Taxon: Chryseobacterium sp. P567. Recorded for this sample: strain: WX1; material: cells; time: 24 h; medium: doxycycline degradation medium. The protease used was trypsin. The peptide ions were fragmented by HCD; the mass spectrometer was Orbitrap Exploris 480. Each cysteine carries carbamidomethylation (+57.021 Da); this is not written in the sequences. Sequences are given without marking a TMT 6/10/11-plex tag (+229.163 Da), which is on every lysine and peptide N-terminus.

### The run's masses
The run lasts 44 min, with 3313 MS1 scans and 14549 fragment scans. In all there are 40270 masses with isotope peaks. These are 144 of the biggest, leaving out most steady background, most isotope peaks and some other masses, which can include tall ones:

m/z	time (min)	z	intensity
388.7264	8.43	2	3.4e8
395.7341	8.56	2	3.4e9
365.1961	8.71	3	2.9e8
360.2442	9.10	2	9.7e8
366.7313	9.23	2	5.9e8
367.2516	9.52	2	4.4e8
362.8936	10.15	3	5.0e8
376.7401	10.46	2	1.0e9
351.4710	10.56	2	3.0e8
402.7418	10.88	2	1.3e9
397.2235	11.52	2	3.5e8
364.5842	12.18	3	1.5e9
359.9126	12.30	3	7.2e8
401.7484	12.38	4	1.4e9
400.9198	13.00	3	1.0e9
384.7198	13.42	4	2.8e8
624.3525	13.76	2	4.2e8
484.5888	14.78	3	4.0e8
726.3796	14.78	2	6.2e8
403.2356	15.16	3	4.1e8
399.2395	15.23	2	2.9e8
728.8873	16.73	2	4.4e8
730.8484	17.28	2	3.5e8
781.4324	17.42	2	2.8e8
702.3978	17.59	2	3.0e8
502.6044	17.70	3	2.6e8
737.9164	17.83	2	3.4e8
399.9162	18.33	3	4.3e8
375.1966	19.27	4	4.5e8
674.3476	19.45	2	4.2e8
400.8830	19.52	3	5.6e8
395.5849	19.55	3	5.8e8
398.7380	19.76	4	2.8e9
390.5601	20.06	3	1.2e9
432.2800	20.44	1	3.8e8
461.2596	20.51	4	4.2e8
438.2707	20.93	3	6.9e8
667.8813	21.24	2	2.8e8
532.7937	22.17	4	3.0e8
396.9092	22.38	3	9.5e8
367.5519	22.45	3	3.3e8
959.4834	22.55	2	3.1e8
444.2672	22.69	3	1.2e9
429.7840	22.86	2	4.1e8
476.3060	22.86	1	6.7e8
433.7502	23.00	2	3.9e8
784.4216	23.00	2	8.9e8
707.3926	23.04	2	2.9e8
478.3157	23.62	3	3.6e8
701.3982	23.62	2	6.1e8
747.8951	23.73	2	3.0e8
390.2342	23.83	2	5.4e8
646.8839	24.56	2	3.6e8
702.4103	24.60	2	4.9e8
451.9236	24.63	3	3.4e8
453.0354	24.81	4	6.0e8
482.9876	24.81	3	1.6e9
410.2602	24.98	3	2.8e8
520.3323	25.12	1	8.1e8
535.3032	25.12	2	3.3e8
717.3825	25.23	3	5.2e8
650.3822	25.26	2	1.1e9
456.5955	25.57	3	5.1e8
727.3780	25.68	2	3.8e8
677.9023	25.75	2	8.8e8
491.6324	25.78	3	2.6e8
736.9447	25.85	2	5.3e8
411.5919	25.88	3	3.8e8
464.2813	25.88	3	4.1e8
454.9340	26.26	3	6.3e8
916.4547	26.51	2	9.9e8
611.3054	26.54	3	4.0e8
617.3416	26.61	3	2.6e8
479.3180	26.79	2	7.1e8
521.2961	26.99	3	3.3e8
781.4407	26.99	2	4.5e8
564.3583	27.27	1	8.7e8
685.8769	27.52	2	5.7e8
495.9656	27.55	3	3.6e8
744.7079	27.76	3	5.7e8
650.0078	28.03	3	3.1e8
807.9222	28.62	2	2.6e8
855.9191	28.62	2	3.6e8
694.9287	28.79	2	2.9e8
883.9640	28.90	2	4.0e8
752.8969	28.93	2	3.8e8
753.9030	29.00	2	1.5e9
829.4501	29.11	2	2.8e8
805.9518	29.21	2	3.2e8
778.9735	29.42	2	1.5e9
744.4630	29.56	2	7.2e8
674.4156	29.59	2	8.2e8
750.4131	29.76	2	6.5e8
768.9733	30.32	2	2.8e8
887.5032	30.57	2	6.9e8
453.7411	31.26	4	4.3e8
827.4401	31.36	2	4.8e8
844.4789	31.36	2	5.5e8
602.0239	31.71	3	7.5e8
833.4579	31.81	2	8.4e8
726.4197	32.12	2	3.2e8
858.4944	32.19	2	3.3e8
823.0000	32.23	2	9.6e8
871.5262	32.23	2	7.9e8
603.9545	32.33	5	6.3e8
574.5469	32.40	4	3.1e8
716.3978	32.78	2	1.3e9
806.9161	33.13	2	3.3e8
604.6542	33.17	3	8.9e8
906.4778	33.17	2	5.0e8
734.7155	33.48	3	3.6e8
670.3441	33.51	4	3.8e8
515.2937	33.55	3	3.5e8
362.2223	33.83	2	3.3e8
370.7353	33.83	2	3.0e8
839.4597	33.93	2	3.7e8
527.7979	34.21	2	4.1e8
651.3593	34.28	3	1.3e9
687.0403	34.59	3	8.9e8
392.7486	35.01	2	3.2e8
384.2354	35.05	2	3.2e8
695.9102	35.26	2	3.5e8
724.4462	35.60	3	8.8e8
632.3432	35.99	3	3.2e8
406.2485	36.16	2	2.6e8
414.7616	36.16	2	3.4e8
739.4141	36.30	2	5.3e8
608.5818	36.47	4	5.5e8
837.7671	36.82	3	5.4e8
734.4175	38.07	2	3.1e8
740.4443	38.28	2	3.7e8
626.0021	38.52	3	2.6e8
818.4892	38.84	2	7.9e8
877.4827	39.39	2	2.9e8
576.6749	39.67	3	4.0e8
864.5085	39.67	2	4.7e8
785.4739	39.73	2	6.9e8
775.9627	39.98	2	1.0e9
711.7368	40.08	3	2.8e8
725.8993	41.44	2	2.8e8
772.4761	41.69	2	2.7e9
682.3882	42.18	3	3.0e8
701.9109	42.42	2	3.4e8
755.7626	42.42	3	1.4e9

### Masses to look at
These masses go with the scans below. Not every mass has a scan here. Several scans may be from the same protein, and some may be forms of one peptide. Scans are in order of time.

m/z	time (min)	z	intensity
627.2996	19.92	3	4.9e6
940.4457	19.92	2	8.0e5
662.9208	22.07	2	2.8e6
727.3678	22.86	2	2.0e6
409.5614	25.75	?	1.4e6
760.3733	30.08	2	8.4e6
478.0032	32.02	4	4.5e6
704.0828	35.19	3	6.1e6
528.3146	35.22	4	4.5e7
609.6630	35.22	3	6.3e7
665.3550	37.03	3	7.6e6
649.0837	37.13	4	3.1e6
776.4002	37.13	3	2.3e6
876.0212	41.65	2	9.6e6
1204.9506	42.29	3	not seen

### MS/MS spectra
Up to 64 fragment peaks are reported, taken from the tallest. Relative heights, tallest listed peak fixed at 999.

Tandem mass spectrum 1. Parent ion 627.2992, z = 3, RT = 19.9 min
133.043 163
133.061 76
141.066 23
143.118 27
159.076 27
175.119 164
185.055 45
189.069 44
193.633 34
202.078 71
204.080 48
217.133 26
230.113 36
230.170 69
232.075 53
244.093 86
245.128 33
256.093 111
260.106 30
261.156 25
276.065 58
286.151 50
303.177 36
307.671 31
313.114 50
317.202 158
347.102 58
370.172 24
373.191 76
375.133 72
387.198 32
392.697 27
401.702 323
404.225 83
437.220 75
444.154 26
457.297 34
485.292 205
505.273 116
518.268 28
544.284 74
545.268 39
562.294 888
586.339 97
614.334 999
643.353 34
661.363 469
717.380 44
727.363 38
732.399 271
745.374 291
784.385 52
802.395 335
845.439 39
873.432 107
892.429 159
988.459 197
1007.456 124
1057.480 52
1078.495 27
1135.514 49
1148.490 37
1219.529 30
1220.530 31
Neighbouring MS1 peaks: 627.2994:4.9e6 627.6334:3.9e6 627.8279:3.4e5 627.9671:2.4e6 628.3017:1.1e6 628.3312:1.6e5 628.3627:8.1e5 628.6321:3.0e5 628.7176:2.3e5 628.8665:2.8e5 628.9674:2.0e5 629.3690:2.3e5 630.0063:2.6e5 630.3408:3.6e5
Assignments: imm C(cam) at 133.043, internal GT-H2O at 141.066, internal GT at 159.076, y1 at 175.119, internal MG at 189.069, internal CA-CO at 204.080, internal TQ at 230.113, cleaved tag at 230.170, internal CA at 232.075, internal GAD at 244.093, internal MGA at 260.106, internal DC at 276.065, y2-NH3 at 286.151, y2 at 303.177, b1 at 317.202, internal ADC at 347.102, internal MGAD at 375.133, y3-NH3 at 387.198, y3 at 404.225, a3 at 457.297, b3 at 485.292, y4 at 505.273, y5-H2O at 544.284, y5-NH3 at 545.268, y5 at 562.294, a4 at 586.339, b4 at 614.334, y6-H2O at 643.353, y6 at 661.363, a5 at 717.380, b5-H2O at 727.363, y7 at 732.399, b5 at 745.374, b6-H2O at 784.385, b6 at 802.395, a7 at 845.439, b7 at 873.432, y8 at 892.429, b8 at 988.459, y9 at 1007.456, y10 at 1078.495, y11 at 1135.514, b9 at 1148.490, b10 at 1219.529, b10 isotope at 1220.530
Sequence: SPAEMGADCAVGTTQR
ID confidence: firm
Competing matches: none found

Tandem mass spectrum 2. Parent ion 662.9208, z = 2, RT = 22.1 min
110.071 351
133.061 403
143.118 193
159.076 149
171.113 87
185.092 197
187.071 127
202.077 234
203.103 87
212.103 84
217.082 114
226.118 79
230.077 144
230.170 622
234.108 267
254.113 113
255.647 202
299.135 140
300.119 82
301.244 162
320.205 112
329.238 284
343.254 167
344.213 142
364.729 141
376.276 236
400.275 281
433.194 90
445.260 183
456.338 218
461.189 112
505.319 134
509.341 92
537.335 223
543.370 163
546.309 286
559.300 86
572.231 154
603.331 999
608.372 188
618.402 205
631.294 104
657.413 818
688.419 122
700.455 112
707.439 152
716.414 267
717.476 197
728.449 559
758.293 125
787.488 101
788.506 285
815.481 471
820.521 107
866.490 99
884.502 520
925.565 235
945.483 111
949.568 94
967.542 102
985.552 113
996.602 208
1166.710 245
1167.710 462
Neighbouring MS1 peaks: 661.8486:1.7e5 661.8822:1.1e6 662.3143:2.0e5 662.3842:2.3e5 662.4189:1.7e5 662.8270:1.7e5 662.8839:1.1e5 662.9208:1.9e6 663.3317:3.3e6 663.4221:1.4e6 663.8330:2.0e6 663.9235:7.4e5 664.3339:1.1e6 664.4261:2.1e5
Assignments: imm H at 110.071, cleaved tag at 230.170, a1 at 301.244, b1 at 329.238, y1 at 376.276, b2 at 400.275, y2 at 505.319, a3 at 509.341, b3 at 537.335, b4 at 608.372, y3 at 618.402, b5 at 707.439, y4 at 717.476, y5 at 788.506, b6 at 820.521, y6 at 925.565, b7 at 949.568, y7 at 996.602
Sequence: VAHAVLEK
ID confidence: firm
Competing matches: none found

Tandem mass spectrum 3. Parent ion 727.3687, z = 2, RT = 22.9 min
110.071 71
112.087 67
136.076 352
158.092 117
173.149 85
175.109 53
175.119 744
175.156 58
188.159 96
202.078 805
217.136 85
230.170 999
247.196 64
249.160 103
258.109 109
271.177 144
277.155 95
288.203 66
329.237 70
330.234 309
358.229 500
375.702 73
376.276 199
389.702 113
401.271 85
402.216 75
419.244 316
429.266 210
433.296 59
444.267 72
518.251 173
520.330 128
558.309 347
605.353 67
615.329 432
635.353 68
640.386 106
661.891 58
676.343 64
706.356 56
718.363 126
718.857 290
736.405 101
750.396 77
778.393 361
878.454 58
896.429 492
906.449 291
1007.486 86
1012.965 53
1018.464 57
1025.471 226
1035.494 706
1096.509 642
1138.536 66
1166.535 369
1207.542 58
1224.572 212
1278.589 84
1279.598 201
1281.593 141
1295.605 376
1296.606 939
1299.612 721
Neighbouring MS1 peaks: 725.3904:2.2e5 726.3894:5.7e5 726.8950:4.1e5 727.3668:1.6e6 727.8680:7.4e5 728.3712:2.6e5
Assignments: imm R-NH3 at 112.087, imm Y at 136.076, y1-NH3 at 158.092, y1 at 175.119, cleaved tag at 230.170, internal QE at 258.109, y2-NH3 at 271.177, y2 at 288.203, a1 at 330.234, b1 at 358.229, a2 at 401.271, y3-NH3 at 402.216, y3 at 419.244, b2 at 429.266, b3 at 558.309, b4 at 615.329, y5 at 676.343, precursor-H2O++ at 718.363, precursor-NH3++ at 718.857, a5 at 750.396, b5 at 778.393, a6 at 878.454, y7 at 896.429, b6 at 906.449, b7-NH3 at 1018.464, y8 at 1025.471, b7 at 1035.494, y9 at 1096.509, a8 at 1138.536, b8 at 1166.535
Sequence: QAEGYQEMIR
ID confidence: firm
Competing matches: none found

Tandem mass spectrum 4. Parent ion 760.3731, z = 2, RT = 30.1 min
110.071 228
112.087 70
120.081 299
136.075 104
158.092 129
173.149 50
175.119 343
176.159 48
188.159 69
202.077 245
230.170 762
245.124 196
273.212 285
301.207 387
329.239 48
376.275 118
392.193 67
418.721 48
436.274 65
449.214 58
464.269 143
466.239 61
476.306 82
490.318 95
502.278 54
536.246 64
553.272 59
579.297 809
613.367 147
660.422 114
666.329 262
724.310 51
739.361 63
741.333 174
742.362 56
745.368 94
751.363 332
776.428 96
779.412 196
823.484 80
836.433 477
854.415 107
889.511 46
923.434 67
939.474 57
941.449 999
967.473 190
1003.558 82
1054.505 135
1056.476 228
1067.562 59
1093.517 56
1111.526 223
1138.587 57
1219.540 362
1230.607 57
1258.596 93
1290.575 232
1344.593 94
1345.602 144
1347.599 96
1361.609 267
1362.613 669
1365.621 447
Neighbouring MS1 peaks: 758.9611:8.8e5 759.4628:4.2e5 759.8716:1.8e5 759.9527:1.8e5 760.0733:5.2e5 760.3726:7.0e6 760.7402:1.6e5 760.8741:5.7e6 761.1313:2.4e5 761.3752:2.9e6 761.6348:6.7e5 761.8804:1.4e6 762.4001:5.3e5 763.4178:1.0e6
Assignments: imm R-NH3 at 112.087, imm F at 120.081, imm Y at 136.075, y1-NH3 at 158.092, y1 at 175.119, cleaved tag at 230.170, y2-NH3 at 245.124, a1 at 273.212, b1 at 301.207, y3-NH3 at 392.193, a2 at 436.274, y4-NH3 at 449.214, b2 at 464.269, y4 at 466.239, y5-NH3 at 536.246, y5 at 553.272, b3 at 579.297, b4 at 666.329, y7-NH3 at 724.310, y7 at 741.333, precursor-H2O++ at 751.363, b5 at 779.412, b6 at 836.433, y8 at 854.415, y9-H2O at 923.434, a7 at 939.474, y9 at 941.449, b7 at 967.473, b8 at 1054.505, y10 at 1056.476, b9-H2O at 1093.517, b9 at 1111.526, y11 at 1219.540, a10 at 1230.607, b10 at 1258.596
Sequence: AYN[+0.9840]SLGMSGFSR
ID confidence: firm
Competing matches: none found

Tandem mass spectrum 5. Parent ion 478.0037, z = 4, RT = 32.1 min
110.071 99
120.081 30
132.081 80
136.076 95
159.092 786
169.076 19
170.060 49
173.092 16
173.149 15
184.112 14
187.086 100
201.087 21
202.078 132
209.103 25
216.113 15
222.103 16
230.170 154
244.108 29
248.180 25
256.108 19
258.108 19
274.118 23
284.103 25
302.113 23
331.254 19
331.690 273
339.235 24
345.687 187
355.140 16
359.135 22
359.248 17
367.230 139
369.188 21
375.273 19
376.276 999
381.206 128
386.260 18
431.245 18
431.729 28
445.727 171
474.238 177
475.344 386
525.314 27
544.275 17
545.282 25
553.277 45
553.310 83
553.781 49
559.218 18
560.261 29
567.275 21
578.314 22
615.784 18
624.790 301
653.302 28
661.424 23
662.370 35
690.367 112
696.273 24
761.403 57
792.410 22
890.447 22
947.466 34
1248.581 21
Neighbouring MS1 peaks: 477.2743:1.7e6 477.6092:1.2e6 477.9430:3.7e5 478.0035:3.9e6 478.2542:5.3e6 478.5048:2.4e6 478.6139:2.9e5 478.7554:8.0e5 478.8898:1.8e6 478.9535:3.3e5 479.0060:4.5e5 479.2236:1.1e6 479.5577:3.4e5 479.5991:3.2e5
Assignments: imm H at 110.071, imm W at 159.092, internal AE-CO at 173.092, internal AE at 201.087, internal HA at 209.103, internal GW-CO at 216.113, cleaved tag at 230.170, internal GW at 244.108, internal AEG at 258.108, internal WD-CO at 274.118, internal WD at 302.113, a1 at 339.235, b3++ at 345.687, internal GWD at 359.135, y1-NH3 at 359.248, b1 at 367.230, y1 at 376.276, b4++ at 381.206, b5++ at 445.727, b6++ at 474.238, y2 at 475.344, a2 at 525.314, b2 at 553.310, b7++ at 567.275, b8-H2O++ at 615.784, b8++ at 624.790, y3 at 661.424, a3 at 662.370, b3 at 690.367, b4 at 761.403, b5 at 890.447, b6 at 947.466, b8 at 1248.581
Sequence: HWHAEGWDWVK
ID confidence: firm
Competing matches: none found

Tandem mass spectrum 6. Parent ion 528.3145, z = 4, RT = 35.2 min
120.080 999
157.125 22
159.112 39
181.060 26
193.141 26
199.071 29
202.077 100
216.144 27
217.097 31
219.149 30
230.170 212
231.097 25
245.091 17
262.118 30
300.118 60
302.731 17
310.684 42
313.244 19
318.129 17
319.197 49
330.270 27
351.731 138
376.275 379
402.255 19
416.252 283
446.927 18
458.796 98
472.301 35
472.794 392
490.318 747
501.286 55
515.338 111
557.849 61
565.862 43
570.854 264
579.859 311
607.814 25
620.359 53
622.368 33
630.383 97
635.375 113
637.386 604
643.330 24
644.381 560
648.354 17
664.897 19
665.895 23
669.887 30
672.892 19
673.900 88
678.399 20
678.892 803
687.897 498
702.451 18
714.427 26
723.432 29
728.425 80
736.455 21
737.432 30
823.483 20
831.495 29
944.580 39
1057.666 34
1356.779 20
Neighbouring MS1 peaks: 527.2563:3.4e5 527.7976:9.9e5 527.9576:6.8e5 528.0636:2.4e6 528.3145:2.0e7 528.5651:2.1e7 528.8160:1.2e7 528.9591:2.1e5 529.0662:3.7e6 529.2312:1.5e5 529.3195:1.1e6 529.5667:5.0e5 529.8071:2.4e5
Assignments: imm F at 120.080, cleaved tag at 230.170, internal TE at 231.097, internal FN at 262.118, internal TES-H2O at 300.118, y3-NH3++ at 310.684, internal TES at 318.129, y3++ at 319.197, b2++ at 351.731, y1 at 376.275, b3++ at 416.252, b4++ at 472.794, y2 at 490.318, b6-H2O++ at 570.854, b6++ at 579.859, y3-NH3 at 620.359, b7-H2O++ at 635.375, y3 at 637.386, b7++ at 644.381, b8-H2O++ at 678.892, b8++ at 687.897, b2 at 702.451, b9-H2O++ at 728.425, y4 at 736.455, b9++ at 737.432, y5 at 823.483, b3 at 831.495, b4 at 944.580, b5 at 1057.666, b8-H2O at 1356.779
Sequence: KDEILTESVFNK
ID confidence: firm
Competing matches: none found

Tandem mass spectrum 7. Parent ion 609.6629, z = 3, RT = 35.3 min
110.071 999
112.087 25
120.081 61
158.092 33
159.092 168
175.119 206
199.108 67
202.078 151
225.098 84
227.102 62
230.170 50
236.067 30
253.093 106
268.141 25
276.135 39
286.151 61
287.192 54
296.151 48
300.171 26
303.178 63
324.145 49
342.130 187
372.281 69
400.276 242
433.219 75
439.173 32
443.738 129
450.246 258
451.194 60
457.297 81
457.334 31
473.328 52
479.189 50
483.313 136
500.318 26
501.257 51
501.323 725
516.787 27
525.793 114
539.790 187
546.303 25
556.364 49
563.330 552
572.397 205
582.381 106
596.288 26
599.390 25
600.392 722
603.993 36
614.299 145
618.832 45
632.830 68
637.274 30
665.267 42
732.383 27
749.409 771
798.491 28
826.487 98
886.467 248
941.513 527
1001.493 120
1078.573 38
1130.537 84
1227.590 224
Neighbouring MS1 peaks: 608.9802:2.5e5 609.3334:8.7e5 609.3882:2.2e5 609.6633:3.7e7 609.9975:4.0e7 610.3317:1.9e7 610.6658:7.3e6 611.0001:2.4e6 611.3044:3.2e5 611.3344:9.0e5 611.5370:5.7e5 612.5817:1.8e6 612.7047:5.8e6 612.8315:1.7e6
Assignments: imm H at 110.071, imm R-NH3 at 112.087, imm F at 120.081, y1-NH3 at 158.092, imm W at 159.092, y1 at 175.119, internal PE-CO at 199.108, internal DH-CO at 225.098, internal PE at 227.102, cleaved tag at 230.170, internal DH at 253.093, internal FQ at 276.135, y2-NH3 at 286.151, b1 at 287.192, internal HW-CO at 296.151, internal WI at 300.171, y2 at 303.178, internal HW at 324.145, internal PED at 342.130, a2 at 372.281, b2 at 400.276, y3-NH3 at 433.219, internal DHW at 439.173, y6++ at 443.738, y3 at 450.246, a3 at 473.328, internal PEDH at 479.189, b3-H2O at 483.313, y7++ at 501.257, b3 at 501.323, b8++ at 539.790, y4-NH3 at 546.303, y4 at 563.330, a4 at 572.397, b4-H2O at 582.381, b4 at 600.392, precursor-NH3+++ at 603.993, y9++ at 614.299, b9++ at 632.830, internal PEDHW at 665.267, y5-NH3 at 732.383, y5 at 749.409, a6 at 798.491, b6 at 826.487, y6 at 886.467, b7 at 941.513, y7 at 1001.493, b8 at 1078.573, y8 at 1130.537, y9 at 1227.590
Sequence: GITVPEDHWIFQR
ID confidence: firm
Competing matches: none found

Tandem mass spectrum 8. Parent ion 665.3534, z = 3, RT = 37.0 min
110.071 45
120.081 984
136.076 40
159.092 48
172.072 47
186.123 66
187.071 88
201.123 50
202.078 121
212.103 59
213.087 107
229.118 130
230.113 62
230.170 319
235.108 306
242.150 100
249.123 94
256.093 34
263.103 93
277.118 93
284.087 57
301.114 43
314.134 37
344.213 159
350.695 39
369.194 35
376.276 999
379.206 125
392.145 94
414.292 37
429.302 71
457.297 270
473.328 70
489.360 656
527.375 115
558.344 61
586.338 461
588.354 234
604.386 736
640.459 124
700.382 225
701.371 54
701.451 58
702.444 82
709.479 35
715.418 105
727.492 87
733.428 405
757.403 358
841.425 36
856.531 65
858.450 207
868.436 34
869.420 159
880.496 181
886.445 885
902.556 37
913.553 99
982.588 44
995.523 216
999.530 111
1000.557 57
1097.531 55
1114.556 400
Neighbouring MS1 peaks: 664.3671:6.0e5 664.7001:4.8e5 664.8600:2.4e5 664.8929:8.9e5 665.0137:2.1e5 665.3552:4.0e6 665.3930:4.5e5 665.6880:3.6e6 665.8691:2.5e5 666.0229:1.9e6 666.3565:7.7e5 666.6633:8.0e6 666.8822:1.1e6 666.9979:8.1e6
Assignments: imm F at 120.081, internal NG at 172.072, internal GE at 187.071, internal ID-CO at 201.123, internal ID at 229.118, cleaved tag at 230.170, internal DF-CO at 235.108, internal FE-CO at 249.123, internal DF at 263.103, internal FE at 277.118, internal ENG at 301.114, b1 at 344.213, y1 at 376.276, internal DFE at 392.145, a2 at 429.302, b2 at 457.297, y2 at 489.360, a3 at 558.344, b3 at 586.338, y3 at 604.386, b4 at 700.382, y4-H2O at 715.418, y4 at 733.428, b5 at 757.403, a6 at 858.450, b6-H2O at 868.436, b6-NH3 at 869.420, y5 at 880.496, b6 at 886.445, y6 at 995.523, b7 at 999.530, b8-NH3 at 1097.531, b8 at 1114.556
Sequence: NLENGEIDFEDLK
ID confidence: firm
Competing matches: none found

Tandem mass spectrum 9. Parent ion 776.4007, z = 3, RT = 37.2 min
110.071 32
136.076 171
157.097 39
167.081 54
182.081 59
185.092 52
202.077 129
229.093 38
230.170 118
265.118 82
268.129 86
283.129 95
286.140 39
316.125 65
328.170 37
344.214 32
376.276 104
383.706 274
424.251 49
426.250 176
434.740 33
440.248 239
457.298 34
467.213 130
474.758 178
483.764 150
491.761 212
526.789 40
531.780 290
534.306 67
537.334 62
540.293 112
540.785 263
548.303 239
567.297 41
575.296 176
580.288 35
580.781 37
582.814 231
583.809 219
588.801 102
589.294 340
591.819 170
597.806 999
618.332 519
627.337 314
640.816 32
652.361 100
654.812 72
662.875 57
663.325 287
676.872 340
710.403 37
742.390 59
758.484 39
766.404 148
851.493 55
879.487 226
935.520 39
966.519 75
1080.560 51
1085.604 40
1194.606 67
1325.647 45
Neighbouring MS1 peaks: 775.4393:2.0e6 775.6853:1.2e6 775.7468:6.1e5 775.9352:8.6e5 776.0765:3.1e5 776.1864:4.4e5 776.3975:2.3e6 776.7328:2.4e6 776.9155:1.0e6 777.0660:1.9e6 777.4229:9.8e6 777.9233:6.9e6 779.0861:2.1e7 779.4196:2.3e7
Assignments: imm H at 110.071, imm Y at 136.076, y1 at 182.081, cleaved tag at 230.170, y2-H2O at 265.118, internal PST-H2O at 268.129, y2 at 283.129, internal PST at 286.140, b6++ at 434.740, y4 at 467.213, b7++ at 491.761, b8++ at 548.303, b9-H2O++ at 582.814, b9++ at 591.819, b10-H2O++ at 618.332, b10++ at 627.337, b11++ at 676.872, b4 at 710.403, b12++ at 742.390
Sequence: TELHSANLSAVMITYPSTY
ID confidence: firm
Competing matches: none found

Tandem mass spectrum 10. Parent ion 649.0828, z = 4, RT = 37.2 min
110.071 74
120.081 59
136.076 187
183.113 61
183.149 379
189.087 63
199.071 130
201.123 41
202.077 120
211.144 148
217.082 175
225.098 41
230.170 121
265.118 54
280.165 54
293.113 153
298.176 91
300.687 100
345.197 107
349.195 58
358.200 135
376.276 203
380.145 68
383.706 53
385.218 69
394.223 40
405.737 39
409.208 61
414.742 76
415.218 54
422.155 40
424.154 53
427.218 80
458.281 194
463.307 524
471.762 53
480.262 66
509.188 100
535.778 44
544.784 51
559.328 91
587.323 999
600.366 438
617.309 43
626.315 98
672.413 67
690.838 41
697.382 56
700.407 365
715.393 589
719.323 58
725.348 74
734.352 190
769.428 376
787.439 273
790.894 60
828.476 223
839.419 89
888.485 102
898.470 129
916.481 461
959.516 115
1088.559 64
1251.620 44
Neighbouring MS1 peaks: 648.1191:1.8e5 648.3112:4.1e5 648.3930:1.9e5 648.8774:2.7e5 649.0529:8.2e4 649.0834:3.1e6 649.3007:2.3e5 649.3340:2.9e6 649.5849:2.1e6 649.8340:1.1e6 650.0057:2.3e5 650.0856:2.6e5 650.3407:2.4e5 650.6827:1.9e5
Assignments: imm H at 110.071, imm Y at 136.076, internal IS-H2O at 183.113, internal PL-CO at 183.149, internal SE-CO at 189.087, internal SE-H2O at 199.071, internal IS at 201.123, internal PL at 211.144, internal SE at 217.082, internal HS at 225.098, cleaved tag at 230.170, internal EY-CO at 265.118, internal PLS-H2O at 280.165, internal EY at 293.113, internal PLS at 298.176, y3++ at 300.687, b1 at 345.197, y4-H2O++ at 349.195, y4++ at 358.200, y1 at 376.276, internal SEY at 380.145, y5-H2O++ at 405.737, y5++ at 414.742, internal EYE at 422.155, internal YEM at 424.154, internal ISEP at 427.218, b2 at 458.281, y2 at 463.307, y6++ at 480.262, internal SEYE at 509.188, y7-H2O++ at 535.778, y7++ at 544.784, a3 at 559.328, b3 at 587.323, y3 at 600.366, y8-H2O++ at 617.309, y8++ at 626.315, a4 at 672.413, y9++ at 690.838, y4-H2O at 697.382, b4 at 700.407, y4 at 715.393, internal PLSEYE at 719.323, y10-H2O++ at 725.348, y10++ at 734.352, b5-H2O at 769.428, b5 at 787.439, y11++ at 790.894, y5 at 828.476, y12++ at 839.419, a6 at 888.485, b6-H2O at 898.470, b6 at 916.481, y6 at 959.516, y7 at 1088.559, y8 at 1251.620
Sequence: DLEISEPLSEYEMLN[+0.9840]HSK
ID confidence: firm
Competing matches: none found

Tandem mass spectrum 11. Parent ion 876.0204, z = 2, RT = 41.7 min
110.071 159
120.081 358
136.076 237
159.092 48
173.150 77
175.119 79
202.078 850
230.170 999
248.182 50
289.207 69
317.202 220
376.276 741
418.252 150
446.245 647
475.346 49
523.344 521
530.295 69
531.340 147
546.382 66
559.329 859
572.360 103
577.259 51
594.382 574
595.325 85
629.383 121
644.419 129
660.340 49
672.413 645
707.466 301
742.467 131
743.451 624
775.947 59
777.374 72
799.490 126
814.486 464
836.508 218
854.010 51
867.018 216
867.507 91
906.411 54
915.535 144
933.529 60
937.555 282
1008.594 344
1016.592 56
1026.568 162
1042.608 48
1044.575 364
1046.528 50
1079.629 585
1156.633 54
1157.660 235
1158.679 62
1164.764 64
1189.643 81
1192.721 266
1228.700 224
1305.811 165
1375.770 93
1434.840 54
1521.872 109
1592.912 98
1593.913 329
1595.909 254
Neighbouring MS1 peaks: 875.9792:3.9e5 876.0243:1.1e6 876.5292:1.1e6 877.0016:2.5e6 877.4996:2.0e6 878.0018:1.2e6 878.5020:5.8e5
Assignments: imm F at 120.081, cleaved tag at 230.170, a1 at 289.207, b1 at 317.202, y1 at 376.276, a2 at 418.252, b2 at 446.245, y2 at 523.344, a3 at 531.340, b3 at 559.329, y3 at 594.382, a4 at 644.419, b4 at 672.413, y4 at 707.466, b5 at 743.451, b6 at 814.486, y5 at 836.508, precursor-H2O++ at 867.018, precursor-NH3++ at 867.507, b7 at 915.535, y6 at 937.555, y7 at 1008.594, b8-H2O at 1026.568, b8 at 1044.575, y8 at 1079.629, b9 at 1157.660, y9 at 1192.721, b10 at 1228.700, y10 at 1305.811, b11 at 1375.770, y11 at 1434.840
Sequence: SELIAATEIAFK
ID confidence: firm
Competing matches: none found

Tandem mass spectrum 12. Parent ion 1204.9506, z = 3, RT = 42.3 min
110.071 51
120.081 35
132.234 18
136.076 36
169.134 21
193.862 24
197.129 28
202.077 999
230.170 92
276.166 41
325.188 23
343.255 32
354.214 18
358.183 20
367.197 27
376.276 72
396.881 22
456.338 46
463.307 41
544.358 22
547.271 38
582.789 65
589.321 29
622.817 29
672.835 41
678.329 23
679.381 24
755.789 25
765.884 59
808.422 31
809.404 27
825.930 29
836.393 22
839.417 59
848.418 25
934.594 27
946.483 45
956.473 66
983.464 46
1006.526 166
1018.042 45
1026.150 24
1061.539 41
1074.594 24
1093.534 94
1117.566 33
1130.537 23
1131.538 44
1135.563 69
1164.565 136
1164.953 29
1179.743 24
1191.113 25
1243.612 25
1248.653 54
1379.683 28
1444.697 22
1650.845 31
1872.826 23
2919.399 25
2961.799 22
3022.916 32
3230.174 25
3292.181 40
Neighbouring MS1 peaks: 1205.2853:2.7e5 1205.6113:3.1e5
Assignments: imm H at 110.071, imm F at 120.081, imm Y at 136.076, internal PV-CO at 169.134, internal PV at 197.129, cleaved tag at 230.170, internal PVAG at 325.188, b1 at 343.255, y1 at 376.276, y2 at 463.307, b7++ at 547.271, b8++ at 582.789, b3 at 589.321, b10-H2O++ at 672.835, y4 at 679.381, b12-H2O++ at 765.884, y5 at 808.422, b5 at 809.404, y13++ at 825.930, b13-H2O++ at 839.417, b13++ at 848.418, b15++ at 946.483, b6 at 956.473, y7 at 1006.526, b7 at 1093.534, y8 at 1135.563, b8 at 1164.565, b9-H2O at 1243.612, y9 at 1248.653, y10 at 1379.683, y13 at 1650.845
Sequence: LMDYGFHAPTVSFPVAGTLMIEPTESESK
ID confidence: firm
Competing matches: none found

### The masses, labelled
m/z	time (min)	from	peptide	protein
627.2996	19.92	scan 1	SPAEMGADCAVGTTQR	gcvP
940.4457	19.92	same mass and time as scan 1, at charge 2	SPAEMGADCAVGTTQR	gcvP
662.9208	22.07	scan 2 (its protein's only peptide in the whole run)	VAHAVLEK	hxpB (rests on one peptide)
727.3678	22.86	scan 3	QAEGYQEMIR	gcvP
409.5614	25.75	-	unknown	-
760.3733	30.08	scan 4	AYN[+0.9840]SLGMSGFSR	ddl
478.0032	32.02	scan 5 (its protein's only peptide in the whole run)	HWHAEGWDWVK	Ergothioneine biosynthesis protein EgtB (A0A411DMF6) (rests on one peptide)
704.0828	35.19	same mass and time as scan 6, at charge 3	KDEILTESVFNK	gcvP
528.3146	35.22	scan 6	KDEILTESVFNK	gcvP
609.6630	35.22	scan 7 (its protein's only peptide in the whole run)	GITVPEDHWIFQR	NUDIX domain-containing protein (A0A411DTE6) (rests on one peptide)
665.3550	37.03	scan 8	NLENGEIDFEDLK	gcvP
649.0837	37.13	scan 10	DLEISEPLSEYEMLN[+0.9840]HSK	gcvP
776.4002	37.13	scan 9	TELHSANLSAVMITYPSTY	gcvP
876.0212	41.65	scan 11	SELIAATEIAFK	ddl
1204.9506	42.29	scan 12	LMDYGFHAPTVSFPVAGTLMIEPTESESK	gcvP

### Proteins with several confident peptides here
- Scans 1, 3, 6, 8, 9, 10 and 12: 7 peptides of glycine dehydrogenase (aminomethyl-transferring) (gcvP, A0A411DL98, Chryseobacterium indologenes). These scans cover residues 47-64, 253-268, 464-475, 535-544, 618-630, 633-651 and 829-857 of its 952 residues.
- Scans 4 and 11: 2 peptides of D-alanine--D-alanine ligase (ddl, A0AAD0YWW3, Chryseobacterium indologenes). These scans cover residues 178-189 and 264-275 of its 327 residues.